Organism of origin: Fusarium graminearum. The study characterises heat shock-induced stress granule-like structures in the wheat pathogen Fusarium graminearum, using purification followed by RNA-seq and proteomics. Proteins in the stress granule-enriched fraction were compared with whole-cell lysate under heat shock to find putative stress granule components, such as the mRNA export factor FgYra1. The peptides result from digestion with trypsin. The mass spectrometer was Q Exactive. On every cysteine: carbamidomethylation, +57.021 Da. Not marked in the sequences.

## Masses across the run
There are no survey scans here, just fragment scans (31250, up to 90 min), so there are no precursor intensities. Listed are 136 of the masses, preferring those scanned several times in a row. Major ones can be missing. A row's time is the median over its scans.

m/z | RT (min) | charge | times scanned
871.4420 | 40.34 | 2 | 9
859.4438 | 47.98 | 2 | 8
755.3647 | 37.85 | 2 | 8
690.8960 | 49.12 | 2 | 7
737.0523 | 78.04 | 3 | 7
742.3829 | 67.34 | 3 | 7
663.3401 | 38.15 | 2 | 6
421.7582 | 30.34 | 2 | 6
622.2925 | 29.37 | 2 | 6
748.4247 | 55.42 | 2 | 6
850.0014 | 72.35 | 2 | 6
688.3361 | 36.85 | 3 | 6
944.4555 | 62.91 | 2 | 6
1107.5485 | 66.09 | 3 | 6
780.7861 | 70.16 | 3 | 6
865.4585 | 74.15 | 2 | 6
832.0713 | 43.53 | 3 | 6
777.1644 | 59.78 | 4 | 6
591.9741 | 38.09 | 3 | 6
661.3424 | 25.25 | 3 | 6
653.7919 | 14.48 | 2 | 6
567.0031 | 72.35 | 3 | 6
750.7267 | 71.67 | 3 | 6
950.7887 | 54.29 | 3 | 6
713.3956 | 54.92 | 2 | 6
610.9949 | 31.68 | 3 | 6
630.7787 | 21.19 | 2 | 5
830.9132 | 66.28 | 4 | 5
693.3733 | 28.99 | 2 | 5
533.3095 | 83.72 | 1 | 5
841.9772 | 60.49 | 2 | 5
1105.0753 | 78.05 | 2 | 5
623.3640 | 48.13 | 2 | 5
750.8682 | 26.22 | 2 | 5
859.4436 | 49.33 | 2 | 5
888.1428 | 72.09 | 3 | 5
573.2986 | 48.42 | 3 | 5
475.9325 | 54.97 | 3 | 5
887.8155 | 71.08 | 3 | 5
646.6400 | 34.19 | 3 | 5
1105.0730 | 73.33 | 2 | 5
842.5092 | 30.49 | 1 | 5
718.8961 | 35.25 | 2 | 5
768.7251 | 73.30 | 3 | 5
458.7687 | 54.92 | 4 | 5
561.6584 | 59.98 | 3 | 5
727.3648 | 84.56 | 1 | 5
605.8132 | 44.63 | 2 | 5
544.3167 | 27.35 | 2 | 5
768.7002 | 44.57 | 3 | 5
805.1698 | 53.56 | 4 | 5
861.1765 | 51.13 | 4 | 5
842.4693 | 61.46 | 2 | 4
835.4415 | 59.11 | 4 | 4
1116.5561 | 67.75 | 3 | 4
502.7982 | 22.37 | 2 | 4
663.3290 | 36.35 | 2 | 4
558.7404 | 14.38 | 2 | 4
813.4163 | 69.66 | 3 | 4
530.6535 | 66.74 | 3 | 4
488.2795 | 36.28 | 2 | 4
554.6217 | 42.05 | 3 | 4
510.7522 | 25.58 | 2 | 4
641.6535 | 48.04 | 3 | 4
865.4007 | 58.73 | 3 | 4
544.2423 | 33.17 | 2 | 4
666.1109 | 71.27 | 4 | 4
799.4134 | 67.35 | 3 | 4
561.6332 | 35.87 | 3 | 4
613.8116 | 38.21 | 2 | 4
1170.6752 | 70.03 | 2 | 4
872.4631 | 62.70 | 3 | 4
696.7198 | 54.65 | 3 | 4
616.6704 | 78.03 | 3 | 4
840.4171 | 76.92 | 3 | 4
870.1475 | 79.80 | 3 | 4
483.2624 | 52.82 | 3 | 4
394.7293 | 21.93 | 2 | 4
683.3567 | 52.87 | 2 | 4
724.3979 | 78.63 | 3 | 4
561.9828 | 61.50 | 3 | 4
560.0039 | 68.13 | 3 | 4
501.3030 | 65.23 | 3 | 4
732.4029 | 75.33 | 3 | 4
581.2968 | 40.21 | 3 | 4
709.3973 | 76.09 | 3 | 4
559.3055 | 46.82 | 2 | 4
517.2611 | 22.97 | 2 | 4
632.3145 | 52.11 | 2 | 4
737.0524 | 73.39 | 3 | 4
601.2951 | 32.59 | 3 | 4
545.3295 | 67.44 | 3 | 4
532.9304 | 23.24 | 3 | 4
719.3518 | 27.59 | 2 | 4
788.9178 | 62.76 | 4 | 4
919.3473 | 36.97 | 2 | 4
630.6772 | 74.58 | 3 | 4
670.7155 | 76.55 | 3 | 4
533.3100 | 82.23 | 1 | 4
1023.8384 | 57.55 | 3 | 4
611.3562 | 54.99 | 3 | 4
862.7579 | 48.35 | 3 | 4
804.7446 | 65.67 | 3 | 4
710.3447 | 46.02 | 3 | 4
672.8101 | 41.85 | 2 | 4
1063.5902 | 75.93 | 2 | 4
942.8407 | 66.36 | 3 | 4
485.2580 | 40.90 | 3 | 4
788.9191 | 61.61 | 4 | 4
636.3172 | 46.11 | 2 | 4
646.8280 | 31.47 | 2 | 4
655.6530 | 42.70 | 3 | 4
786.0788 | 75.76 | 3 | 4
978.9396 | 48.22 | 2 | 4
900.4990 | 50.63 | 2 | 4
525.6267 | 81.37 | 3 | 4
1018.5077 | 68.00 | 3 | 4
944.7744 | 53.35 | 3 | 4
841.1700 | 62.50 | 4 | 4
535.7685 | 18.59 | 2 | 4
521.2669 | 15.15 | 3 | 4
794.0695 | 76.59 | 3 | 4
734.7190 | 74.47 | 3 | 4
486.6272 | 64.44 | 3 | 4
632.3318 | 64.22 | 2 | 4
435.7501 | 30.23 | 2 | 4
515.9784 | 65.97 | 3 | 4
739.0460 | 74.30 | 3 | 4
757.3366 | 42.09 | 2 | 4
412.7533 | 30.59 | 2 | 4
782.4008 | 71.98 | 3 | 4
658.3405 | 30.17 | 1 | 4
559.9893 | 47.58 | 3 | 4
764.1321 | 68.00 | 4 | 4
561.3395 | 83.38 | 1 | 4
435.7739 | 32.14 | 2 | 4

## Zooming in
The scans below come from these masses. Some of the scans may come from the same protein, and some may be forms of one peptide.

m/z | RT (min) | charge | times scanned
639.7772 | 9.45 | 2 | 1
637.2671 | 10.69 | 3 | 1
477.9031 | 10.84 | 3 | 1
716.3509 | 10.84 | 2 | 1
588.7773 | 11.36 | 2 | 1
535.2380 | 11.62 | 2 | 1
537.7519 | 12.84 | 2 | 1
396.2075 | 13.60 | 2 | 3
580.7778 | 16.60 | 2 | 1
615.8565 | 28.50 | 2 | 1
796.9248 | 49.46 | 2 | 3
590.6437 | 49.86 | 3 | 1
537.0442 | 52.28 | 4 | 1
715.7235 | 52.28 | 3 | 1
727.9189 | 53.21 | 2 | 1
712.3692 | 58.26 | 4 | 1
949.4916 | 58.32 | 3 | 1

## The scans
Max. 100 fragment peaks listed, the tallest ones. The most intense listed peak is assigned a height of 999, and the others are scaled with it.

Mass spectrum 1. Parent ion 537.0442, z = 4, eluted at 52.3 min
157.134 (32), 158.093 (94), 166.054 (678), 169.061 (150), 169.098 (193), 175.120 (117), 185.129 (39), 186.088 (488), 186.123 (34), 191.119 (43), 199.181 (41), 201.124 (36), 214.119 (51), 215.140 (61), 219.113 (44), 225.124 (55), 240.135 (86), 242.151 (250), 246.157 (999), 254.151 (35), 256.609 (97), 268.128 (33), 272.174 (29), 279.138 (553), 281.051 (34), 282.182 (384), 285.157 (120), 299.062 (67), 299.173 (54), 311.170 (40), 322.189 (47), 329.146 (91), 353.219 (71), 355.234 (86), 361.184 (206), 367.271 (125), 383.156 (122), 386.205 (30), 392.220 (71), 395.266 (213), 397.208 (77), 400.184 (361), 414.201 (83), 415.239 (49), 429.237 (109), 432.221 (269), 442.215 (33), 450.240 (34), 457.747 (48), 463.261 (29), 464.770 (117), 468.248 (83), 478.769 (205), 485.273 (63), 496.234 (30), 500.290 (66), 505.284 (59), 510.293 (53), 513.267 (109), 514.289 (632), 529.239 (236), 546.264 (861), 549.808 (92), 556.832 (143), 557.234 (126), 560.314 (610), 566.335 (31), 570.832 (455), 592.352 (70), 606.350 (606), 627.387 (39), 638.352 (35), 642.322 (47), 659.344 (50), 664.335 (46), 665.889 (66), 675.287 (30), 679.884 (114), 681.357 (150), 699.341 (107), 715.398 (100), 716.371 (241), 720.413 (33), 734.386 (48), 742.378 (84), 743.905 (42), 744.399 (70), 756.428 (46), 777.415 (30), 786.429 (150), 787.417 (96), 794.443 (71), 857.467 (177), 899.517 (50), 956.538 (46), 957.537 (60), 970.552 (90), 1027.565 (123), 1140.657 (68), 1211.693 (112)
Ions assigned: 175.120 [y1 +R], 246.157 [y2 +A], 361.184 [y3 +D], 432.221 [y4 +A], 546.264 [y5 +N], 659.344 [y6 +L], 716.371 [y7 +G], 242.151 [b2 +IQ], 355.234 [b3 +L], 720.413 [b6 +LDH], 857.467 [b7 +H], 429.237 [b7++], 956.538 [b8 +V], 478.769 [b8++], 1027.565 [b9 +A], 514.289 [b9++], 1140.657 [b10 +L], 570.832 [b10++], 1211.693 [b11 +A], 606.350 [b11++], 679.884 [b12++ +F], 715.398 [b13++ +A], 158.093 [y1-NH3], 529.239 [y5-NH3], 642.322 [y6-NH3], 699.341 [y7-NH3], 225.124 [b2-NH3], 505.284 [b9-H2O++], 157.134 [int(AL-CO)], 185.129 [int(AL)], 186.088 [int(NA)], 191.119 [int(AF-CO)], 219.113 [int(AF)], 285.157 [int(GLN)], 299.173 [int(LNA)], 414.201 [int(LNAD)]
Possible sequences:
- IQLLDHHVALAFAGLNADAR (almost certain)
Source protein: Uncharacterized protein (MDCFG202_LOCUS12275, A0A8H3JZE1, Gibberella zeae)

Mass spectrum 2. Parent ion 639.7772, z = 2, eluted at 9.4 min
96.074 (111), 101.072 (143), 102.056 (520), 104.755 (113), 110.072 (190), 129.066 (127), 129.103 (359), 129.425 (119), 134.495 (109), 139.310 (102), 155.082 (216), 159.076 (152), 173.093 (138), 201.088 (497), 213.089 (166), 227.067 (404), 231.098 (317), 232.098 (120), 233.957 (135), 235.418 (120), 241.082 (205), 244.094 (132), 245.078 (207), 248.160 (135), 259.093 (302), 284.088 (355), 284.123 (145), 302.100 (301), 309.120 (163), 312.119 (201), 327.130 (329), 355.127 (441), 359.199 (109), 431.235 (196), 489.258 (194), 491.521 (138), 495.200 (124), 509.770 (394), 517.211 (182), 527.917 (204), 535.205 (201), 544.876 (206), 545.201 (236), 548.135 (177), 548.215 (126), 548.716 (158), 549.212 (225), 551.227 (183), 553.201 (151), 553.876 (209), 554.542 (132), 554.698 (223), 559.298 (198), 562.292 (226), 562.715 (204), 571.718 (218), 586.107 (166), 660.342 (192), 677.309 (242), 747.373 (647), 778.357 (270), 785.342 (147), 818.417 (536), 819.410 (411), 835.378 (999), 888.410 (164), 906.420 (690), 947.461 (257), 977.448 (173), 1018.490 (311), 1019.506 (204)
Ions assigned: 248.160 [y2 +TK], 562.292 [y5 +GQE], 677.309 [y6 +D], 778.357 [y7 +T], 835.378 [y8 +G], 906.420 [y9 +A], 977.448 [y10 +A], 245.078 [b2 +ED], 302.100 [b3 +G], 129.103 [y1-H2O], 359.199 [y3-H2O], 888.410 [y9-H2O], 227.067 [b2-H2O], 284.088 [b3-H2O], 355.127 [b4-H2O], 102.056 [a1], 244.094 [int(DGA)], 101.072 [imm Q]
Possible sequences:
- EDGAAGTDGQETK (almost certain)
Source protein: Uncharacterized protein (FUG_LOCUS511958, A0A4U9EVJ5, Gibberella zeae)

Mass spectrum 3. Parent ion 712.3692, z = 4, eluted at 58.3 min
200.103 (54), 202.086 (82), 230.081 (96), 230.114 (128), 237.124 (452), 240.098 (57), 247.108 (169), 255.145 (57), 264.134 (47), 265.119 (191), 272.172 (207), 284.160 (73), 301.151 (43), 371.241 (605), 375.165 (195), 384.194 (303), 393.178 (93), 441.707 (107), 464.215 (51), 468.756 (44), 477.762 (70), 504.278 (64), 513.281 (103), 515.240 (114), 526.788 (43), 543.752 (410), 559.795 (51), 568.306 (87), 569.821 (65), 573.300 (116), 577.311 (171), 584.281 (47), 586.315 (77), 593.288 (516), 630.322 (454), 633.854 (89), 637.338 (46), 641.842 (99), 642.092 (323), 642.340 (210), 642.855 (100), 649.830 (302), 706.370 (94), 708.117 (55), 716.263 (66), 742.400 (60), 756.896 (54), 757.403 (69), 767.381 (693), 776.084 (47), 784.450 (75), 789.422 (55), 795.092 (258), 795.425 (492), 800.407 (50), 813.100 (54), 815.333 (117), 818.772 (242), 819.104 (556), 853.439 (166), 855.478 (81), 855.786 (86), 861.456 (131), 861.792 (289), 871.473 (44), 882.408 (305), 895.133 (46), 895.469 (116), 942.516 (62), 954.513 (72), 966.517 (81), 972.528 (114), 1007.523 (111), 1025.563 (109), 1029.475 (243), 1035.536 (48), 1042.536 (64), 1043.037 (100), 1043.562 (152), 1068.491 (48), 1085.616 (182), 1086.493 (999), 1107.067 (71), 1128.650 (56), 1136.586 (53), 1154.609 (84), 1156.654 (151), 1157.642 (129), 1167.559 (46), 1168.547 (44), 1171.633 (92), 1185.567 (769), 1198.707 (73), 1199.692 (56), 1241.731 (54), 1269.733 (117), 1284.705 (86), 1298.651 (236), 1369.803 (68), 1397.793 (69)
Ions assigned: 272.172 [y2 +PR], 371.241 [y3 +V], 573.300 [y5 +SD], 630.322 [y6 +G], 767.381 [y7 +H], 384.194 [y7++], 882.408 [y8 +D], 441.707 [y8++], 1029.475 [y9 +F], 515.240 [y9++], 1086.493 [y10 +G], 543.752 [y10++], 1185.567 [y11 +V], 593.288 [y11++], 1298.651 [y12 +I], 649.830 [y12++], 706.370 [y13++ +L], 756.896 [y14++ +T], 800.407 [y15++ +S], 1007.523 [y19++], 776.084 [y22+++ +GVR], 795.092 [y23+++ +G], 818.772 [y24+++ +A], 861.456 [y25+++ +Q], 895.133 [y26+++ +T], 265.119 [b2 +YT], 393.178 [b3 +Q], 464.215 [b4 +A], 255.145 [y2-NH3], 1068.491 [y10-H2O], 1167.559 [y11-H2O], 1168.547 [y11-NH3], 584.281 [y11-H2O++], 1154.609 [y22-H2O++], 247.108 [b2-H2O], 375.165 [b3-H2O], 237.124 [a2], 708.117 [prec-NH3++++], 200.103 [int(QA)], 230.114 [int(TQ)], 301.151 [int(TQA)], 757.403 [y14++ iso1], 795.425 [y23+++ iso1], 819.104 [y24+++ iso1], 861.792 [y25+++ iso1], 895.469 [y26+++ iso1]
Possible sequences:
- YTQAGGVRPFGISTLIVGFDHGSDVPR (almost certain)
Source protein: Uncharacterized protein (MDCFG202_LOCUS12275, A0A8H3JZE1, Gibberella zeae)

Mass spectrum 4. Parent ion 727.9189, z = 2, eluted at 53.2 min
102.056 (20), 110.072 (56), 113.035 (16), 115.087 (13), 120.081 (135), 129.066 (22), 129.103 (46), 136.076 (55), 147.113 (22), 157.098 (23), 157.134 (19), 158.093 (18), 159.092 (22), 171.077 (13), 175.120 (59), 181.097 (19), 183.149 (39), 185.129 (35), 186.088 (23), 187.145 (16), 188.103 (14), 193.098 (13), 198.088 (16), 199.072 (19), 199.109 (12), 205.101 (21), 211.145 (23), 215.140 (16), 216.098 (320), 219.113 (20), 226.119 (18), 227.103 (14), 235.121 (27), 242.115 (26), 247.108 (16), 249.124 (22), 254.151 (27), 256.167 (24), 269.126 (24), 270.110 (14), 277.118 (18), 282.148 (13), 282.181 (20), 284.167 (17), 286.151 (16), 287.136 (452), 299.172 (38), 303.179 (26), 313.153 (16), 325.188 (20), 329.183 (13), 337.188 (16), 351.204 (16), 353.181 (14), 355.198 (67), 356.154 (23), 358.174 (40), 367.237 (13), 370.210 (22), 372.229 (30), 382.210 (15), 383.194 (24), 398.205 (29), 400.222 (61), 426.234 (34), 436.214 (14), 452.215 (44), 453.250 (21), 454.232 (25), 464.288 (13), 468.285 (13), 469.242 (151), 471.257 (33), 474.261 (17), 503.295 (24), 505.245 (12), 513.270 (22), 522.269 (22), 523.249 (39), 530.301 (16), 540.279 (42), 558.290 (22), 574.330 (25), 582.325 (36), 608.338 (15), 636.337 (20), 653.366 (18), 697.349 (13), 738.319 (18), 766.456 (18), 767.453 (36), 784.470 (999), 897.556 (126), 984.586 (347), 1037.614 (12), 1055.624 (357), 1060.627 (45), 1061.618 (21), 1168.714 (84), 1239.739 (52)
Ions assigned: 175.120 [y1 +R], 303.179 [y3 +GA], 503.295 [y5 +SI], 574.330 [y6 +A], 784.470 [y8 +PL], 897.556 [y9 +I], 984.586 [y10 +S], 1055.624 [y11 +A], 1168.714 [y12 +L], 1239.739 [y13 +A], 216.098 [b2 +TN], 287.136 [b3 +A], 400.222 [b4 +L], 471.257 [b5 +A], 558.290 [b6 +S], 158.093 [y1-NH3], 286.151 [y3-NH3], 766.456 [y8-H2O], 1037.614 [y11-H2O], 198.088 [b2-H2O], 199.072 [b2-NH3], 269.126 [b3-H2O], 270.110 [b3-NH3], 382.210 [b4-H2O], 383.194 [b4-NH3], 453.250 [b5-H2O], 454.232 [b5-NH3], 540.279 [b6-H2O], 653.366 [b7-H2O], 188.103 [a2], 129.066 [int(GA)], 157.134 [int(AL-CO)], 183.149 [int(IP-CO)], 185.129 [int(AL)], 186.088 [int(NA)], 211.145 [int(IP)], 256.167 [int(ALA)], 282.181 [int(PLA)], 299.172 [int(NAL)], 329.183 [int(ASIG)], 370.210 [int(NALA)]
Possible sequences:
- TNALASIPLASIGAR (almost certain)
Source protein: Uncharacterized protein (FUG_LOCUS511958, A0A4U9EVJ5, Gibberella zeae)

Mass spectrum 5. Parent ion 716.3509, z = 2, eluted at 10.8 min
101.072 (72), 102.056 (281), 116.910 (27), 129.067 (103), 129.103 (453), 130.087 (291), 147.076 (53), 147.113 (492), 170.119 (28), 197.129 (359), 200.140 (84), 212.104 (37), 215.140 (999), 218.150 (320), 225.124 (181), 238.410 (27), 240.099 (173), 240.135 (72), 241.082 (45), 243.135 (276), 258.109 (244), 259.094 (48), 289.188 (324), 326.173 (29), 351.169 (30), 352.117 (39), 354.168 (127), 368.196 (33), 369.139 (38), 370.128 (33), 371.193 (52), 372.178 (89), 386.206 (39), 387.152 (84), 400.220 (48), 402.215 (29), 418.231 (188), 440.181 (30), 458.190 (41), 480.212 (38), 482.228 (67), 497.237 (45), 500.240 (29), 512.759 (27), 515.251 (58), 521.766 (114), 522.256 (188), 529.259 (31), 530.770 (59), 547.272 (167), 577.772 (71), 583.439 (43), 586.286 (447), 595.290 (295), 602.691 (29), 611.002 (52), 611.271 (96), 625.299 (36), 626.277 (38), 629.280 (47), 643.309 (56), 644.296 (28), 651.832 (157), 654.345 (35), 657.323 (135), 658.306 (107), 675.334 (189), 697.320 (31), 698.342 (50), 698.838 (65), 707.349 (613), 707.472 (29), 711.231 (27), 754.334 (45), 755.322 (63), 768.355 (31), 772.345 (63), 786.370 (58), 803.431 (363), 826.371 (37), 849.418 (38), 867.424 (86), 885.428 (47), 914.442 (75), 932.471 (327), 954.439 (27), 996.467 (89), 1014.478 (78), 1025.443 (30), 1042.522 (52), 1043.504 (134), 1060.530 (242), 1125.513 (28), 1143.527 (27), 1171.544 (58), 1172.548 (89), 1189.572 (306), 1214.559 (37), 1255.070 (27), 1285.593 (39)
Ions assigned: 147.113 [y1 +K], 218.150 [y2 +A], 289.188 [y3 +A], 418.231 [y4 +E], 547.272 [y5 +E], 675.334 [y6 +Q], 803.431 [y7 +K], 402.215 [y7++], 932.471 [y8 +E], 1060.530 [y9 +Q], 530.770 [y9++], 1189.572 [y10 +E], 595.290 [y10++], 651.832 [y11++ +I], 243.135 [b2 +EI], 372.178 [b3 +E], 500.240 [b4 +Q], 629.280 [b5 +E], 885.428 [b7 +KQ], 1014.478 [b8 +E], 1143.527 [b9 +E], 1214.559 [b10 +A], 1285.593 [b11 +A], 129.103 [y1-H2O], 130.087 [y1-NH3], 200.140 [y2-H2O], 400.220 [y4-H2O], 529.259 [y5-H2O], 657.323 [y6-H2O], 658.306 [y6-NH3], 1042.522 [y9-H2O], 1043.504 [y9-NH3], 521.766 [y9-H2O++], 522.256 [y9-NH3++], 1172.548 [y10-NH3], 586.286 [y10-H2O++], 225.124 [b2-H2O], 354.168 [b3-H2O], 482.228 [b4-H2O], 611.271 [b5-H2O], 867.424 [b7-H2O], 996.467 [b8-H2O], 1125.513 [b9-H2O], 102.056 [a1], 215.140 [a2], 707.349 [prec-H2O++], 240.099 [int(EQ-H2O)], 241.082 [int(EE-H2O)], 258.109 [int(EQ)], 259.094 [int(EE)], 368.196 [int(QEK-H2O)], 369.139 [int(EQE-H2O)], 371.193 [int(IEQ)], 386.206 [int(QEK)], 387.152 [int(EQE)], 458.190 [int(QEEA)], 515.251 [int(EQEK)], 101.072 [imm Q]
Possible sequences:
- EIEQEKQEEAAK (almost certain)
Source protein: Uncharacterized protein (MDCFG202_LOCUS12275, A0A8H3JZE1, Gibberella zeae)

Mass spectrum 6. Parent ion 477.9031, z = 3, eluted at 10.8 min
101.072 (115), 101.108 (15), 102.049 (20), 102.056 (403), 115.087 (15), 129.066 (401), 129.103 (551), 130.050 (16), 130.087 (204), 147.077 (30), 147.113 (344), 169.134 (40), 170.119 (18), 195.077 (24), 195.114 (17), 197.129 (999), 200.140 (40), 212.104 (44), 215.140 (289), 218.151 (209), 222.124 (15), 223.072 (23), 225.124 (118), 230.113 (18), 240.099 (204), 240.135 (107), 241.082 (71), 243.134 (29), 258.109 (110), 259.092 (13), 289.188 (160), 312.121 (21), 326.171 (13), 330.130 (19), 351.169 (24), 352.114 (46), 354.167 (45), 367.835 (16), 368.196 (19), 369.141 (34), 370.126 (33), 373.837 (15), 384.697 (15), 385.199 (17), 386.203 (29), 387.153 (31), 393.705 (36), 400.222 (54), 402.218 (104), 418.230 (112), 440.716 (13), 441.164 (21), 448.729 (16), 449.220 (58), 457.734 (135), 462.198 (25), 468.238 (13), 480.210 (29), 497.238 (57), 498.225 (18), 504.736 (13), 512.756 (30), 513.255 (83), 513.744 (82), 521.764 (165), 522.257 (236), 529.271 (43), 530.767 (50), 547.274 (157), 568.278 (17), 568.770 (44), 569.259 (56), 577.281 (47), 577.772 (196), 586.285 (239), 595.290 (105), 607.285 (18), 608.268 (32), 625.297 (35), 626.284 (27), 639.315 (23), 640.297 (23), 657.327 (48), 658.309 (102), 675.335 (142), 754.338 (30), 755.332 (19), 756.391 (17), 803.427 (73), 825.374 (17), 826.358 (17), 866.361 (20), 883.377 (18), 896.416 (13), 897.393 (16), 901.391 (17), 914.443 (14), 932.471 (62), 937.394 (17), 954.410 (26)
Same neutral mass as scan 5, in a different charge state and at about the same time. Recurring here: that scan's y4, y5, y6, y7, y7++, y8, y9++ and y10++.
Ions assigned: 147.113 [y1 +K], 218.151 [y2 +A], 289.188 [y3 +A], 418.230 [y4 +E], 547.274 [y5 +E], 675.335 [y6 +Q], 803.427 [y7 +K], 402.218 [y7++], 932.471 [y8 +E], 530.767 [y9++ +Q], 595.290 [y10++ +E], 243.134 [b2 +EI], 129.103 [y1-H2O], 130.087 [y1-NH3], 200.140 [y2-H2O], 400.222 [y4-H2O], 657.327 [y6-H2O], 658.309 [y6-NH3], 393.705 [y7-NH3++], 457.734 [y8-H2O++], 521.764 [y9-H2O++], 522.257 [y9-NH3++], 586.285 [y10-H2O++], 225.124 [b2-H2O], 354.167 [b3-H2O], 102.056 [a1], 215.140 [a2], 230.113 [int(EQ-CO)], 240.099 [int(EQ-H2O)], 241.082 [int(EE-H2O)], 258.109 [int(EQ)], 259.092 [int(EE)], 312.121 [int(EEA-H2O)], 330.130 [int(EEA)], 368.196 [int(QEK-H2O)], 369.141 [int(EQE-H2O)], 386.203 [int(QEK)], 387.153 [int(EQE)], 101.072 [imm Q], 101.108 [imm K]
Possible sequences:
- EIEQEKQEEAAK (almost certain)
Source protein: Uncharacterized protein (MDCFG202_LOCUS12275, A0A8H3JZE1, Gibberella zeae)

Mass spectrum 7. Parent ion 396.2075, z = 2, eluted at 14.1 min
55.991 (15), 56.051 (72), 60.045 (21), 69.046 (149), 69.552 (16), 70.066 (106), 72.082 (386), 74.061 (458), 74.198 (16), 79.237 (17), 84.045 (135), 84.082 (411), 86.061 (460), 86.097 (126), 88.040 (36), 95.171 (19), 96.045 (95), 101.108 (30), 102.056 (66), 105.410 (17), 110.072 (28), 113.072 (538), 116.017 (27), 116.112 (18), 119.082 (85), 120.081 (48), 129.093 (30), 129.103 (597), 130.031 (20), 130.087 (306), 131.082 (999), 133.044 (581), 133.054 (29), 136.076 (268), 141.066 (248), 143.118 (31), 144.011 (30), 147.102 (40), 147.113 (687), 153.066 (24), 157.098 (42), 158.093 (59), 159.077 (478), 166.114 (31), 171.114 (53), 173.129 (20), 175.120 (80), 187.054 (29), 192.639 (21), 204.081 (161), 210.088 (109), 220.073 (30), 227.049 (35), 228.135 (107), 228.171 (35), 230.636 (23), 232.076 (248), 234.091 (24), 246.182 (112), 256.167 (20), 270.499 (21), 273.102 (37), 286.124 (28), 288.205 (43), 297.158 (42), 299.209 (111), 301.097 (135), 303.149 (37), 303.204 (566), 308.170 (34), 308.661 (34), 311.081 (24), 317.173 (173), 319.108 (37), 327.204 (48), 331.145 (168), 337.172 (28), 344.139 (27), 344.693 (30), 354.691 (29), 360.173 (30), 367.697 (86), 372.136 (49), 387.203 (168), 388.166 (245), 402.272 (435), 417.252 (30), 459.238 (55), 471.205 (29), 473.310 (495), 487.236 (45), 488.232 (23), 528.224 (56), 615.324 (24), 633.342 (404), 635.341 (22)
Ions assigned: 147.113 [y1 +K], 246.182 [y2 +V], 303.204 [y3 +G], 402.272 [y4 +V], 473.310 [y5 +A], 633.342 [y6 +C], 317.173 [y6++], 367.697 [y7++ +T], 159.077 [b2 +GT], 319.108 [b3 +C], 129.103 [y1-H2O], 130.087 [y1-NH3], 228.171 [y2-H2O], 308.661 [y6-NH3++], 141.066 [b2-H2O], 301.097 [b3-H2O], 372.136 [b4-H2O], 471.205 [b5-H2O], 528.224 [b6-H2O], 131.082 [a2], 387.203 [prec-H2O++], 143.118 [int(AV-CO)], 157.098 [int(VG)], 171.114 [int(AV)], 204.081 [int(CA-CO)], 228.135 [int(AVG)], 232.076 [int(CA)], 256.167 [int(VGV)], 327.204 [int(AVGV)], 331.145 [int(CAV)], 388.166 [int(CAVG)], 72.082 [imm V], 74.061 [imm T], 84.082 [imm K-NH3], 101.108 [imm K], 133.044 [imm C(cam)]
Possible sequences:
- GTCAVGVK (almost certain)
Source protein: Uncharacterized protein (MDCFG202_LOCUS12275, A0A8H3JZE1, Gibberella zeae)

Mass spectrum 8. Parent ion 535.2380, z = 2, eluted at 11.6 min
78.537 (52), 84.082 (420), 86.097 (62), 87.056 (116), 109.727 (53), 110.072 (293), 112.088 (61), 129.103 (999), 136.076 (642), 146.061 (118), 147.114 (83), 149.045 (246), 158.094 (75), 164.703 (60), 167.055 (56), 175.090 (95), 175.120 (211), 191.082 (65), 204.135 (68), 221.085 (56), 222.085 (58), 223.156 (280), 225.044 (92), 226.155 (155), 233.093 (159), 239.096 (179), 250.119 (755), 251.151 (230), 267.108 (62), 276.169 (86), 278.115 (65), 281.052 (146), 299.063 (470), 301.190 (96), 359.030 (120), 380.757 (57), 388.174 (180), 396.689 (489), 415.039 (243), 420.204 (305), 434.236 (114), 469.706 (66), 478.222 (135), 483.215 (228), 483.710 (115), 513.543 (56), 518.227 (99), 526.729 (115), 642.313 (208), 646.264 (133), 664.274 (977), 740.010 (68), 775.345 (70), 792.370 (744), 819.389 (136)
Ions assigned: 175.120 [y1 +R], 420.204 [y3 +MN], 664.274 [y5 +ED], 792.370 [y6 +K], 396.689 [y6++], 478.222 [y7++ +Y], 278.115 [b2 +NY], 158.094 [y1-NH3], 646.264 [y5-H2O], 775.345 [y6-NH3], 388.174 [y6-NH3++], 469.706 [y7-NH3++], 518.227 [b4-NH3], 87.056 [a1], 250.119 [a2], 526.729 [prec-NH3++], 84.082 [imm K-NH3], 112.088 [imm R-NH3], 136.076 [imm Y]
Possible sequences:
- NYKEDMNR (more likely than not)
Source protein: Uncharacterized protein (MDCFG202_LOCUS12275, A0A8H3JZE1, Gibberella zeae), if the peptide is right

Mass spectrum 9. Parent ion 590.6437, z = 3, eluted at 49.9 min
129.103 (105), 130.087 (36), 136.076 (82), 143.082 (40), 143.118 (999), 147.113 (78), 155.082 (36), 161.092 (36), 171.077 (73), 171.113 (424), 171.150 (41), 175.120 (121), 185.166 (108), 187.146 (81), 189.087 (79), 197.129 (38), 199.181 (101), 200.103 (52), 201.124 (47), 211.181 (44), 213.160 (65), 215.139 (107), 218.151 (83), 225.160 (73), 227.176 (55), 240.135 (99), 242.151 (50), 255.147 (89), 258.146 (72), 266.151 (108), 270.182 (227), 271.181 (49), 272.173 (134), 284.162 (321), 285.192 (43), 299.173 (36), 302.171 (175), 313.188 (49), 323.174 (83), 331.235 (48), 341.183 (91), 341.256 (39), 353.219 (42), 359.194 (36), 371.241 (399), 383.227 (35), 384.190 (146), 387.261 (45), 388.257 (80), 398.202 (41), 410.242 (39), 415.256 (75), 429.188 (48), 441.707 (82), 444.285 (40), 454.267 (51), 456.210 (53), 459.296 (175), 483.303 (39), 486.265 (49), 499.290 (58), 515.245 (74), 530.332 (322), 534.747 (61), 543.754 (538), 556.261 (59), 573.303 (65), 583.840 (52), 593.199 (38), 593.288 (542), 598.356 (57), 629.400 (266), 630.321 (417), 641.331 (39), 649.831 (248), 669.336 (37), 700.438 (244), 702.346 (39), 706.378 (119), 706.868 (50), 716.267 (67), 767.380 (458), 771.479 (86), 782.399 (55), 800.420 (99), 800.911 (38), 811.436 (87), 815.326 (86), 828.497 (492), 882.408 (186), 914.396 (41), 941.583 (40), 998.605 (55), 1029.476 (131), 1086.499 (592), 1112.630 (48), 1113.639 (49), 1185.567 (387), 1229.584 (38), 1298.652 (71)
Compared with scan 3, the neutral mass is about 1076.54 Da lighter. Shared peaks include that scan's y10, y10++, y11, y11++, y12, y12++, y13++ and y15++.
Ions assigned: 175.120 [y1 +R], 272.173 [y2 +P], 371.241 [y3 +V], 486.265 [y4 +D], 573.303 [y5 +S], 630.321 [y6 +G], 767.380 [y7 +H], 384.190 [y7++], 882.408 [y8 +D], 441.707 [y8++], 1029.476 [y9 +F], 515.245 [y9++], 1086.499 [y10 +G], 543.754 [y10++], 1185.567 [y11 +V], 593.288 [y11++], 1298.652 [y12 +I], 649.831 [y12++], 706.378 [y13++ +L], 800.420 [y15++ +ST], 171.113 [b2 +GI], 258.146 [b3 +S], 359.194 [b4 +T], 255.147 [y2-NH3], 534.747 [y10-H2O++], 240.135 [b3-H2O], 341.183 [b4-H2O], 454.267 [b5-H2O], 143.118 [a2], 161.092 [int(ST-CO)], 171.077 [int(ST-H2O)], 185.166 [int(IV-CO)], 187.146 [int(TL-CO)], 189.087 [int(ST)], 197.129 [int(VP)], 199.181 [int(LI-CO)], 201.124 [int(IS)], 213.160 [int(IV)], 215.139 [int(TL)], 227.176 [int(LI)], 270.182 [int(IVG)], 284.162 [int(IST-H2O)], 302.171 [int(IST)], 415.256 [int(ISTL)]
Possible sequences:
- GISTLIVGFDHGSDVPR (almost certain)
Source protein: Uncharacterized protein (MDCFG202_LOCUS12275, A0A8H3JZE1, Gibberella zeae)

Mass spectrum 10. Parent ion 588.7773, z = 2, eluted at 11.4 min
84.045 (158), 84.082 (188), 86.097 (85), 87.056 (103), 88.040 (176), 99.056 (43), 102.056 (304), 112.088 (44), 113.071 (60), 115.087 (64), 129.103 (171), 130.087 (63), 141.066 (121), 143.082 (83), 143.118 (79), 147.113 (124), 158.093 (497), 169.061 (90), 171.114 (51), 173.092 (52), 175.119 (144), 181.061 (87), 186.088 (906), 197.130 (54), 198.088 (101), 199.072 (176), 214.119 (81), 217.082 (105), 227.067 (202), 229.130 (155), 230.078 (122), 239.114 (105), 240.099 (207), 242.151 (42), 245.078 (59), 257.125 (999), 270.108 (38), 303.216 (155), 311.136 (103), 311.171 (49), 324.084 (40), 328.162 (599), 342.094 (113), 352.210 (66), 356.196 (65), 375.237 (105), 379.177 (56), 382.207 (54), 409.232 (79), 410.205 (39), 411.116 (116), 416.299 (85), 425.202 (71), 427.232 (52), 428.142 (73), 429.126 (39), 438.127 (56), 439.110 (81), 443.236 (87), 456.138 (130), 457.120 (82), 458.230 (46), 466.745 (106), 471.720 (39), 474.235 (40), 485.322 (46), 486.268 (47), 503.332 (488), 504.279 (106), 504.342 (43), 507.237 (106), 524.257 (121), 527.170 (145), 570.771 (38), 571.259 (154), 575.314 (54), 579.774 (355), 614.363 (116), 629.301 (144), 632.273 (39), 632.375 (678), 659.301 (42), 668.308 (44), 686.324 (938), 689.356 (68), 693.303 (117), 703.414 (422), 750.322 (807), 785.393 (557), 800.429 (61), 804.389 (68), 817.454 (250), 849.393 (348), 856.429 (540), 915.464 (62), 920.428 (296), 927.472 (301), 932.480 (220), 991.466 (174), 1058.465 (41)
Ions assigned: 175.119 [y1 +R], 379.177 [y3 +GM(ox)], 507.237 [y4 +Q], 693.303 [y6 +GE], 750.322 [y7 +G], 849.393 [y8 +V], 425.202 [y8++], 920.428 [y9 +A], 991.466 [y10 +A], 186.088 [b2 +NA], 257.125 [b3 +A], 328.162 [b4 +A], 427.232 [b5 +V], 443.236 [y4-CH4SO], 629.301 [y6-CH4SO], 686.324 [y7-CH4SO], 785.393 [y8-CH4SO], 856.429 [y9-CH4SO], 927.472 [y10-CH4SO], 169.061 [b2-NH3], 239.114 [b3-H2O], 240.099 [b3-NH3], 311.136 [b4-NH3], 410.205 [b5-NH3], 87.056 [a1], 158.093 [a2], 229.130 [a3], 579.774 [prec-H2O++], 214.119 [int(AAA)], 242.151 [int(AAV)], 84.045 [imm E-H2O], 102.056 [imm E], 112.088 [imm R-NH3]
Possible sequences:
- NAAAVGGEQGM(ox)R (highly likely)
Source protein: Uncharacterized protein (FUG_LOCUS511958, A0A4U9EVJ5, Gibberella zeae)
Likely interfering peptide: EDDNAESIRK [z=2] - 147.113 [y1], 245.078 [b2], 303.216 [y2], 416.299 [y3], 503.332 [y4], 632.375 [y5], 703.414 [y6], 817.454 [y7], 932.480 [y8]

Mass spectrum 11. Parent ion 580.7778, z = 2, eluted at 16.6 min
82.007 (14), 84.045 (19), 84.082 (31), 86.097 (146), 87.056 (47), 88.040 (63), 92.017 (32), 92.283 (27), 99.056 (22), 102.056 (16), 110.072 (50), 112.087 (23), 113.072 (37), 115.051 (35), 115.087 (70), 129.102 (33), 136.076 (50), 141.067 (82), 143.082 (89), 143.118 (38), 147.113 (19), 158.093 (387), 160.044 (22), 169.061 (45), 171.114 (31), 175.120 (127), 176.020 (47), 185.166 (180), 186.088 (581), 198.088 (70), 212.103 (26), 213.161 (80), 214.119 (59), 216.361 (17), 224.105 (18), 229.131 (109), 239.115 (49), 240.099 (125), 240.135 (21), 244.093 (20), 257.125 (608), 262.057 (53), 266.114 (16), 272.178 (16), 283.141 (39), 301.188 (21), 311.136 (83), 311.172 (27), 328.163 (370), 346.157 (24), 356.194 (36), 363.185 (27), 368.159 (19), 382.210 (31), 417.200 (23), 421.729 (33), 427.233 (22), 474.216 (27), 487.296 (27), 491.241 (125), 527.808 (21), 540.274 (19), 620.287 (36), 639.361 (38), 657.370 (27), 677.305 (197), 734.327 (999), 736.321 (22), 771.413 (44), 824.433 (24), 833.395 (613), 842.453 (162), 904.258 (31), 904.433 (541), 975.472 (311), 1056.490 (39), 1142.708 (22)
Relative to scan 10, this peptide measures about 16.00 Da lighter. Shared peaks include scan 10's b2, b3, b4, b5 and y1. Shifted by that mass: scan 10's y3 to 363.185, y4 to 491.241, y6 to 677.305, y7 to 734.327, y8 to 833.395.
Ions assigned: 175.120 [y1 +R], 363.185 [y3 +GM], 491.241 [y4 +Q], 620.287 [y5 +E], 677.305 [y6 +G], 734.327 [y7 +G], 833.395 [y8 +V], 417.200 [y8++], 904.433 [y9 +A], 975.472 [y10 +A], 186.088 [b2 +NA], 257.125 [b3 +A], 328.163 [b4 +A], 427.233 [b5 +V], 346.157 [y3-NH3], 474.216 [y4-NH3], 169.061 [b2-NH3], 239.115 [b3-H2O], 240.099 [b3-NH3], 311.136 [b4-NH3], 87.056 [a1], 158.093 [a2], 229.131 [a3], 115.051 [int(GG)], 115.087 [int(AA-CO)], 143.082 [int(AA)], 143.118 [int(AV-CO)], 171.114 [int(AV)], 214.119 [int(AAA)], 244.093 [int(GGE)], 84.045 [imm E-H2O], 102.056 [imm E], 112.087 [imm R-NH3]
Possible sequences:
- NAAAVGGEQGMR (almost certain)
Source protein: Uncharacterized protein (FUG_LOCUS511958, A0A4U9EVJ5, Gibberella zeae)

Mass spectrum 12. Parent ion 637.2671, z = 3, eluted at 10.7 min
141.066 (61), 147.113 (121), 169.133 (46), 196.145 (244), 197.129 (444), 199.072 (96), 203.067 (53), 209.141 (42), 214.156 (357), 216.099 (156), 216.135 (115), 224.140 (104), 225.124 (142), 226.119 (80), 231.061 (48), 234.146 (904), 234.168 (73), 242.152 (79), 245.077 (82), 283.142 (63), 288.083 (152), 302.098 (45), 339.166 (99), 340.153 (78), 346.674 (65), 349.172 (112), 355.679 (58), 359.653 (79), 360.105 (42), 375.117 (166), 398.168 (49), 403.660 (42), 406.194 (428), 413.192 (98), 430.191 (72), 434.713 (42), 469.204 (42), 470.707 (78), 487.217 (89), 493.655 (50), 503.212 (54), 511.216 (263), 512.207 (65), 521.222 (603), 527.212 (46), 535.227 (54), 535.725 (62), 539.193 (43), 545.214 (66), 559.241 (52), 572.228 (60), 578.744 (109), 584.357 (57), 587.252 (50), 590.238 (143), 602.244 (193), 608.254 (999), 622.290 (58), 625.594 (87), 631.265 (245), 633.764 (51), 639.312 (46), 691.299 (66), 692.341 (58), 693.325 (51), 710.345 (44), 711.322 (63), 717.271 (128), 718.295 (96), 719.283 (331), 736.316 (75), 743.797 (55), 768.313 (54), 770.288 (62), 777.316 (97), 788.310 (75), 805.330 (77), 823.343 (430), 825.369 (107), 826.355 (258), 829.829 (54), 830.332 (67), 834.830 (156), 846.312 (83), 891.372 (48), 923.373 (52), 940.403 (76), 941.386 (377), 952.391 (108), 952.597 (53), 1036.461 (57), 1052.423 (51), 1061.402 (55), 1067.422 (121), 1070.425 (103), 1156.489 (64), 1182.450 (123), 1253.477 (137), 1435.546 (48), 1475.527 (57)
Ions assigned: 147.113 [y1 +K], 234.146 [y2 +S], 349.172 [y3 +D], 406.194 [y4 +G], 521.222 [y5 +N(deam)], 608.254 [y6 +S], 736.316 [y7 +Q], 823.343 [y8 +S], 952.391 [y9 +E], 1067.422 [y10 +D], 1182.450 [y11 +D], 1253.477 [y12 +A], 691.299 [y13++ +K], 777.316 [y15++ +GD], 834.830 [y16++ +D], 891.372 [y17++ +L], 242.152 [b2 +QL], 216.135 [y2-H2O], 503.212 [y5-H2O], 590.238 [y6-H2O], 718.295 [y7-H2O], 719.283 [y7-NH3], 359.653 [y7-H2O++], 805.330 [y8-H2O], 403.660 [y8-NH3++], 768.313 [y15-H2O++], 224.140 [b2-H2O], 225.124 [b2-NH3], 339.166 [b3-H2O], 340.153 [b3-NH3], 511.216 [b5-H2O], 512.207 [b5-NH3], 639.312 [b6-H2O], 710.345 [b7-H2O], 355.679 [b7-H2O++], 825.369 [b8-H2O], 826.355 [b8-NH3], 413.192 [b8-H2O++], 940.403 [b9-H2O], 941.386 [b9-NH3], 470.707 [b9-H2O++], 1070.425 [b10-NH3], 535.227 [b10-H2O++], 535.725 [b10-NH3++], 1156.489 [b11-H2O], 578.744 [b11-H2O++], 743.797 [b14-H2O++], 829.829 [b16-H2O++], 214.156 [a2], 631.265 [prec-H2O+++], 203.067 [int(SN(deam))], 216.099 [int(SQ)], 231.061 [int(DD)], 245.077 [int(DE)], 288.083 [int(DGD)], 302.098 [int(ADD)], 360.105 [int(DDE)], 375.117 [int(SN(deam)GD)], 430.191 [int(DKAD)], 830.332 [b16-H2O++ iso1]
Possible sequences:
- QLDGDKADDESQSN(deam)GDSK (almost certain)
Source protein: Uncharacterized protein (FUG_LOCUS511958, A0A4U9EVJ5, Gibberella zeae)

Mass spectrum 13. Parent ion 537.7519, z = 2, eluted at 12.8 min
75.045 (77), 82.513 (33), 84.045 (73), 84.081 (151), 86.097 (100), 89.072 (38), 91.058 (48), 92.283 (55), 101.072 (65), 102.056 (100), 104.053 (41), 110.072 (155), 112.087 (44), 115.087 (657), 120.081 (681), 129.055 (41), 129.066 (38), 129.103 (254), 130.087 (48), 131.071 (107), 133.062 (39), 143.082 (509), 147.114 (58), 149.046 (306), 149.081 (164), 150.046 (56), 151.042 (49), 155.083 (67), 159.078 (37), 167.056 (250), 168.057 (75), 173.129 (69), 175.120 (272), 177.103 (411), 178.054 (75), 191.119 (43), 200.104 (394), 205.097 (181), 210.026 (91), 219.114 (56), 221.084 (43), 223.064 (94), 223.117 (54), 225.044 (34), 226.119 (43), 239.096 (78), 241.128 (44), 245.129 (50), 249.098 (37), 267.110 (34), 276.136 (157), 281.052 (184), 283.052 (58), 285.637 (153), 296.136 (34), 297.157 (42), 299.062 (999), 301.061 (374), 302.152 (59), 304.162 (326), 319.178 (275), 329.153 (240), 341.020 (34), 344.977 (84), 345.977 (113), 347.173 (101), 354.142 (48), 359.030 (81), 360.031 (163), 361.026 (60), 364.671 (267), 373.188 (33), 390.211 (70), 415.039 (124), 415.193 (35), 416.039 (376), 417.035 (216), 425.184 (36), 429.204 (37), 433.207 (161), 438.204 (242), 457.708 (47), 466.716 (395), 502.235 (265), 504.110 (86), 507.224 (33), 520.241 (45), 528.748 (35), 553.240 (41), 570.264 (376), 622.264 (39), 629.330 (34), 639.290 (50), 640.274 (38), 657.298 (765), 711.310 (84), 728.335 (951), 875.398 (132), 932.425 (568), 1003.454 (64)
Ions assigned: 175.120 [y1 +R], 304.162 [y2 +E], 433.207 [y3 +E], 570.264 [y4 +H], 657.298 [y5 +S], 329.153 [y5++], 728.335 [y6 +A], 364.671 [y6++], 875.398 [y7 +F], 438.204 [y7++], 932.425 [y8 +G], 466.716 [y8++], 1003.454 [y9 +A], 502.235 [y9++], 143.082 [b2 +AA], 200.104 [b3 +G], 347.173 [b4 +F], 415.193 [y3-H2O], 553.240 [y4-NH3], 639.290 [y5-H2O], 640.274 [y5-NH3], 711.310 [y6-NH3], 429.204 [y7-H2O++], 457.708 [y8-H2O++], 115.087 [a2], 319.178 [a4], 528.748 [prec-H2O++], 101.072 [int(AG-CO)], 129.066 [int(AG)], 159.078 [int(AS)], 177.103 [int(GF-CO)], 191.119 [int(FA-CO)], 205.097 [int(GF)], 219.114 [int(FA)], 249.098 [int(HE-H2O)], 267.110 [int(HE)], 276.136 [int(AGF)], 296.136 [int(ASH)], 354.142 [int(SHE)], 84.045 [imm E-H2O], 102.056 [imm E], 110.072 [imm H], 112.087 [imm R-NH3], 120.081 [imm F]
Possible sequences:
- AAGFASHEER (almost certain)
Source protein: Uncharacterized protein (FUG_LOCUS511958, A0A4U9EVJ5, Gibberella zeae)

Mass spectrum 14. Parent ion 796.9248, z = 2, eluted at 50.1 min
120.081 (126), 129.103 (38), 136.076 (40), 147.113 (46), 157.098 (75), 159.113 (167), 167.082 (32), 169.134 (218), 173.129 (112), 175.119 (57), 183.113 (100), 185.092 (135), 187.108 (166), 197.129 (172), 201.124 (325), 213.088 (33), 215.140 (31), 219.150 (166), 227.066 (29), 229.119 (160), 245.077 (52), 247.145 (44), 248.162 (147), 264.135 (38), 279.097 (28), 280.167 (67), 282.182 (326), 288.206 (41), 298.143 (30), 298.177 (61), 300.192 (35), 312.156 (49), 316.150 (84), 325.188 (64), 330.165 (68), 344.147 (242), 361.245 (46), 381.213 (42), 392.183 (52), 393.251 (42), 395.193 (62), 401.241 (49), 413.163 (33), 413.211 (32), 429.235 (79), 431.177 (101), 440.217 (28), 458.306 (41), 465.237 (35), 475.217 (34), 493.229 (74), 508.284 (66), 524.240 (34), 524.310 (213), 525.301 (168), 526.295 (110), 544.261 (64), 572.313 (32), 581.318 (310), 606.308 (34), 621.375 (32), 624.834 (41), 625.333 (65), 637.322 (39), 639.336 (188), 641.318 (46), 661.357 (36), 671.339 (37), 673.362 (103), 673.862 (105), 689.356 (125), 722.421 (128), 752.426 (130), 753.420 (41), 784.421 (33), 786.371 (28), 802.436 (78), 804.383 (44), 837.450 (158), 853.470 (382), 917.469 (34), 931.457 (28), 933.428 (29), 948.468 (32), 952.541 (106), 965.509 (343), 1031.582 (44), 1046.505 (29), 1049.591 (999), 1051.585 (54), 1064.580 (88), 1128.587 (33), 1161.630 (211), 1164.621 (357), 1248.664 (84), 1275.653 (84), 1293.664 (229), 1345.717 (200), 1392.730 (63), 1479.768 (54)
Ions assigned: 147.113 [y1 +K], 248.162 [y2 +T], 361.245 [y3 +I], 524.310 [y4 +Y], 639.336 [y5 +D], 752.426 [y6 +I], 853.470 [y7 +T], 952.541 [y8 +V], 1049.591 [y9 +P], 525.301 [y9++], 1164.621 [y10 +D], 1293.664 [y11 +E], 1392.730 [y12 +V], 1479.768 [y13 +S], 201.124 [b2 +LS], 300.192 [b3 +V], 429.235 [b4 +E], 544.261 [b5 +D], 641.318 [b6 +P], 129.103 [y1-H2O], 1031.582 [y9-H2O], 1275.653 [y11-H2O], 183.113 [b2-H2O], 282.182 [b3-H2O], 173.129 [a2], 401.241 [a4], 159.113 [int(SV-CO)], 169.134 [int(PV-CO)], 185.092 [int(DP-CO)], 187.108 [int(SV)], 197.129 [int(PV)], 213.088 [int(DP)], 215.140 [int(TI)], 227.066 [int(ED-H2O)], 229.119 [int(VE)], 245.077 [int(ED)], 279.097 [int(DY)], 280.167 [int(PVT-H2O)], 298.143 [int(SVE-H2O)], 298.177 [int(PVT)], 312.156 [int(DPV)], 316.150 [int(SVE)], 330.165 [int(TID)], 344.147 [int(VED)], 392.183 [int(IDY)], 431.177 [int(SVED)], 493.229 [int(TIDY)], 689.356 [int(PVTIDY)], 136.076 [imm Y]
Possible sequences:
- LSVEDPVTIDYITK (almost certain)
Source protein: Uncharacterized protein (MDCFG202_LOCUS12275, A0A8H3JZE1, Gibberella zeae)

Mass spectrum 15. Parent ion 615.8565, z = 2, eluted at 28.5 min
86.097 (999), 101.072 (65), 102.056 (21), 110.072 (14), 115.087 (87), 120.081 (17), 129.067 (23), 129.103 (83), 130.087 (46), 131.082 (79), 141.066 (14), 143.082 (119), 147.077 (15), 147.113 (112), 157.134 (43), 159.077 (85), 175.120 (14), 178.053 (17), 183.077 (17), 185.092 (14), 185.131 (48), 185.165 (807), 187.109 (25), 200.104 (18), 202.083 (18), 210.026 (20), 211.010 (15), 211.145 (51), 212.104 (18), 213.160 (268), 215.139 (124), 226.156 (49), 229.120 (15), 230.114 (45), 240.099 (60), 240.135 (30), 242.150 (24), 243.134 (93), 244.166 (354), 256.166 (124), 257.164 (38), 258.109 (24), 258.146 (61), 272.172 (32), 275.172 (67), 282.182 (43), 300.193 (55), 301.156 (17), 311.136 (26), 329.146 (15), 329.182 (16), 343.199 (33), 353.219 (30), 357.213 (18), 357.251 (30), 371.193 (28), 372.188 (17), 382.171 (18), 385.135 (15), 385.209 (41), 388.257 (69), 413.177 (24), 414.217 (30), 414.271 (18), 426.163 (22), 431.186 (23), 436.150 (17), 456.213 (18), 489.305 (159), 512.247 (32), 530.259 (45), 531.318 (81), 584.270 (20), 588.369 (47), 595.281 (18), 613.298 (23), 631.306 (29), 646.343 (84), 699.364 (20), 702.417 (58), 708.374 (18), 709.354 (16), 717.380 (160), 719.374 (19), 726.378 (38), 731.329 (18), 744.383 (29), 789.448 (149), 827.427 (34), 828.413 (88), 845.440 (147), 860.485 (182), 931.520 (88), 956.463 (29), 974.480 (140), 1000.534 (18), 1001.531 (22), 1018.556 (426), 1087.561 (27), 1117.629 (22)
Ions assigned: 147.113 [y1 +K], 275.172 [y2 +Q], 388.257 [y3 +L], 489.305 [y4 +T], 588.369 [y5 +V], 702.417 [y6 +N], 789.448 [y7 +S], 860.485 [y8 +A], 931.520 [y9 +A], 1018.556 [y10 +S], 1117.629 [y11 +V], 213.160 [b2 +LV], 300.193 [b3 +S], 129.103 [y1-H2O], 130.087 [y1-NH3], 258.146 [y2-NH3], 343.199 [y6-NH3++], 1001.531 [y10-NH3], 282.182 [b3-H2O], 353.219 [b4-H2O], 185.165 [a2], 131.082 [int(SA-CO)], 141.066 [int(SA-H2O)], 159.077 [int(SA)], 187.109 [int(VS)], 202.083 [int(SN)], 212.104 [int(SAA-H2O)], 215.139 [int(TL)], 230.114 [int(SAA)], 242.150 [int(LQ)], 329.182 [int(VSAA)], 372.188 [int(ASNV)], 86.097 [imm L/I], 101.072 [imm Q]
Possible sequences:
- LVSAASNVTLQK (almost certain)
Source protein: Uncharacterized protein (FUG_LOCUS511958, A0A4U9EVJ5, Gibberella zeae)
Likely interfering peptide: AALEQADSSLPK [z=2] - 143.082 [b2], 244.166 [y2], 256.166 [b3], 357.251 [y3], 385.209 [b4], 531.318 [y5], 646.343 [y6], 717.380 [y7], 845.440 [y8], 974.480 [y9], 1087.561 [y10]

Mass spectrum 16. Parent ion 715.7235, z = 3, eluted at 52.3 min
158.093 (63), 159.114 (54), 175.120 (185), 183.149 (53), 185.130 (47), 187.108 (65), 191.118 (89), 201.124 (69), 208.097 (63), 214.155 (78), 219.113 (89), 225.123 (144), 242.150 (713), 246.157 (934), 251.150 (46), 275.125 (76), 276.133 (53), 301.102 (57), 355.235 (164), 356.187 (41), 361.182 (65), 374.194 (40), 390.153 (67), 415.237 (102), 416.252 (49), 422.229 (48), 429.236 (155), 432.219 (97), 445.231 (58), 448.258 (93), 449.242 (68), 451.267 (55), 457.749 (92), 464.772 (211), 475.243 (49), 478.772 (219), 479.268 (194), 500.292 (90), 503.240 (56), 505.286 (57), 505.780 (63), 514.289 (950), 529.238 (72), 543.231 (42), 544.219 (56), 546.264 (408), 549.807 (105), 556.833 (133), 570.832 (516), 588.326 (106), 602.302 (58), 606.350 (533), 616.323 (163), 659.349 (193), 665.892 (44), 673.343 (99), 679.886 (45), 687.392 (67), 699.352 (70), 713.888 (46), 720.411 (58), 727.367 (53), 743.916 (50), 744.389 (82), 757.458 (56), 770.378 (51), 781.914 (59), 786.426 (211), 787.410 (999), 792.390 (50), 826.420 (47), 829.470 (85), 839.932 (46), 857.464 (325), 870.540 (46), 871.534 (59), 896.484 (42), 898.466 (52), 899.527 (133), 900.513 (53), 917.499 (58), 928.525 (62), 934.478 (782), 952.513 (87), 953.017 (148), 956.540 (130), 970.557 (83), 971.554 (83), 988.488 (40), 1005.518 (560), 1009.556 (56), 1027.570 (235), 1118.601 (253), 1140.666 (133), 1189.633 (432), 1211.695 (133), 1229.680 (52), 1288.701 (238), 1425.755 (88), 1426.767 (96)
The same neutral mass as scan 1, in a different charge state and at about the same time. The peaks in common include scan 1's b11++, b12++, y1, y2, y3, y4, y5 and y6.
Ions assigned: 175.120 [y1 +R], 246.157 [y2 +A], 361.182 [y3 +D], 432.219 [y4 +A], 546.264 [y5 +N], 659.349 [y6 +L], 787.410 [y8 +AG], 934.478 [y9 +F], 1005.518 [y10 +A], 1118.601 [y11 +L], 1189.633 [y12 +A], 1288.701 [y13 +V], 1425.755 [y14 +H], 781.914 [y15++ +H], 952.513 [y18++ +LLD], 242.150 [b2 +IQ], 355.235 [b3 +L], 720.411 [b6 +LDH], 857.464 [b7 +H], 429.236 [b7++], 956.540 [b8 +V], 478.772 [b8++], 1027.570 [b9 +A], 514.289 [b9++], 1140.666 [b10 +L], 570.832 [b10++], 1211.695 [b11 +A], 606.350 [b11++], 679.886 [b12++ +F], 743.916 [b14++ +AG], 158.093 [y1-NH3], 208.097 [y4-NH3++], 529.238 [y5-NH3], 699.352 [y7-NH3], 770.378 [y8-NH3], 988.488 [y10-NH3], 225.123 [b2-NH3], 1009.556 [b9-H2O], 505.286 [b9-H2O++], 505.780 [b9-NH3++], 214.155 [a2], 829.470 [a7], 185.130 [int(AL)], 191.118 [int(AF-CO)], 219.113 [int(AF)], 275.125 [int(HH)], 276.133 [int(FAG)], 374.194 [int(HHV)], 390.153 [int(DHH)], 445.231 [int(HHVA)], 503.240 [int(LDHH)], 953.017 [y18++ iso1], 1426.767 [y14 iso1]
Possible sequences:
- IQLLDHHVALAFAGLNADAR (almost certain)
Source protein: Uncharacterized protein (MDCFG202_LOCUS12275, A0A8H3JZE1, Gibberella zeae)

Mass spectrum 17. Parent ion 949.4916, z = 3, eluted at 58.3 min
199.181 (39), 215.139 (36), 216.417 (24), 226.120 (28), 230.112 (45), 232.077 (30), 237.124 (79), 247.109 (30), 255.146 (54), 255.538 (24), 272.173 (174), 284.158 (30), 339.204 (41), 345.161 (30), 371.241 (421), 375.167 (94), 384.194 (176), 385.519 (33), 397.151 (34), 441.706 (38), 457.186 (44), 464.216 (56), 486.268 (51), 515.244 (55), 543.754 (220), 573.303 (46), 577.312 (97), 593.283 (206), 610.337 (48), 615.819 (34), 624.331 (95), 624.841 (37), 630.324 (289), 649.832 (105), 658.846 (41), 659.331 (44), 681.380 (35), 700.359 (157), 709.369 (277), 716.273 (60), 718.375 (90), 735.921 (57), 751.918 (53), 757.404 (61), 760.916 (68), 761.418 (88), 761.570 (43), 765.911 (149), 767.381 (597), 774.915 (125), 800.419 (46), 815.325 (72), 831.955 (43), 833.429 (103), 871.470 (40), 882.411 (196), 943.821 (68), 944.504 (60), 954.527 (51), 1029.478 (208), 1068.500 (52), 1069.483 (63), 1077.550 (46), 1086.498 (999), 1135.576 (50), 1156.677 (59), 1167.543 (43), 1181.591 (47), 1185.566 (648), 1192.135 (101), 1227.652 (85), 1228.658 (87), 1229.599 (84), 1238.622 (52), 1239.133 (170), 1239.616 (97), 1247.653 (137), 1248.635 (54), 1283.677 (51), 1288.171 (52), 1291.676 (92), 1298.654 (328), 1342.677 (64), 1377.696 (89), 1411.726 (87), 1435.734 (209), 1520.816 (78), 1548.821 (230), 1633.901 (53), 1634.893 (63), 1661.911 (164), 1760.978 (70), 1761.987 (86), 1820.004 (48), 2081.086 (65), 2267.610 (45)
Same neutral mass as scan 3, in a different charge state and at about the same time. Recurring here: scan 3's y9++, y10, y10++, y11, y11++, y12, y12++ and y15++.
Ions assigned: 272.173 [y2 +PR], 371.241 [y3 +V], 486.268 [y4 +D], 573.303 [y5 +S], 630.324 [y6 +G], 767.381 [y7 +H], 384.194 [y7++], 882.411 [y8 +D], 441.706 [y8++], 1029.478 [y9 +F], 515.244 [y9++], 1086.498 [y10 +G], 543.754 [y10++], 1185.566 [y11 +V], 593.283 [y11++], 1298.654 [y12 +I], 649.832 [y12++], 1411.726 [y13 +L], 800.419 [y15++ +ST], 1192.135 [y23++], 1227.652 [y24++ +A], 1291.676 [y25++ +Q], 464.216 [b4], 833.429 [b8], 1077.550 [b10 +PF], 1247.653 [b12 +GI], 624.331 [b12++], 1435.734 [b14 +ST], 718.375 [b14++], 1548.821 [b15 +L], 774.915 [b15++], 1661.911 [b16 +I], 1760.978 [b17 +V], 1238.622 [b24++], 255.146 [y2-NH3], 1068.500 [y10-H2O], 1069.483 [y10-NH3], 247.109 [b2-H2O], 375.167 [b3-H2O], 615.819 [b12-NH3++], 658.846 [b13-H2O++], 659.331 [b13-NH3++], 709.369 [b14-H2O++], 765.911 [b15-H2O++], 237.124 [a2], 1633.901 [a16], 943.821 [prec-NH3+++], 215.139 [int(TL)], 230.112 [int(TQ)], 397.151 [int(DHGS)], 457.186 [int(GFDH)], 1634.893 [a16 iso1], 1761.987 [b17 iso1]
Possible sequences:
- YTQAGGVRPFGISTLIVGFDHGSDVPR (almost certain)
Source protein: Uncharacterized protein (MDCFG202_LOCUS12275, A0A8H3JZE1, Gibberella zeae)

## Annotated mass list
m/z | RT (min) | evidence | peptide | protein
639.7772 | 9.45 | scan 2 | EDGAAGTDGQETK | Uncharacterized protein (A0A4U9EVJ5)
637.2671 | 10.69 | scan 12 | QLDGDKADDESQSN(deam)GDSK | Uncharacterized protein (A0A4U9EVJ5)
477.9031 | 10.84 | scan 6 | EIEQEKQEEAAK | Uncharacterized protein (A0A8H3JZE1)
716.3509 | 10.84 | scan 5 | EIEQEKQEEAAK | Uncharacterized protein (A0A8H3JZE1)
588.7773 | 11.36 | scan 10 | NAAAVGGEQGM(ox)R | Uncharacterized protein (A0A4U9EVJ5)
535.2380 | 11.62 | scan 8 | NYKEDMNR (uncertain) | Uncharacterized protein (A0A8H3JZE1), if the peptide is right
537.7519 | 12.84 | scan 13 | AAGFASHEER | Uncharacterized protein (A0A4U9EVJ5)
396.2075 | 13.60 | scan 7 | GTCAVGVK | Uncharacterized protein (A0A8H3JZE1)
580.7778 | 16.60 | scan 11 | NAAAVGGEQGMR | Uncharacterized protein (A0A4U9EVJ5)
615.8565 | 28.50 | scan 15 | LVSAASNVTLQK | Uncharacterized protein (A0A4U9EVJ5)
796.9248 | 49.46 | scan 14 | LSVEDPVTIDYITK | Uncharacterized protein (A0A8H3JZE1)
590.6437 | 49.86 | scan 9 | GISTLIVGFDHGSDVPR | Uncharacterized protein (A0A8H3JZE1)
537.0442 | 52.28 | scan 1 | IQLLDHHVALAFAGLNADAR | Uncharacterized protein (A0A8H3JZE1)
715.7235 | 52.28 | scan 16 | IQLLDHHVALAFAGLNADAR | Uncharacterized protein (A0A8H3JZE1)
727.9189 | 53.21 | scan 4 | TNALASIPLASIGAR | Uncharacterized protein (A0A4U9EVJ5)
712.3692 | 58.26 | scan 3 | YTQAGGVRPFGISTLIVGFDHGSDVPR | Uncharacterized protein (A0A8H3JZE1)
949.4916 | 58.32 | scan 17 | YTQAGGVRPFGISTLIVGFDHGSDVPR | Uncharacterized protein (A0A8H3JZE1)

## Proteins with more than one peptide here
- Scans 1, 3, 5, 6, 7, 9, 14, 16 and 17: 6 peptides of Uncharacterized protein (MDCFG202_LOCUS12275, A0A8H3JZE1, Gibberella zeae). These scans cover residues 108-115, 142-161, 176-189, 198-224 and 310-321 of its 346 residues. Scan 8 may belong here too.
- Scans 2, 4, 10, 11, 12, 13 and 15: 6 peptides of Uncharacterized protein (FUG_LOCUS511958, A0A4U9EVJ5, Gibberella zeae). These scans cover residues 79-91, 490-507, 534-558, 563-574 and 623-634 of its 671 residues.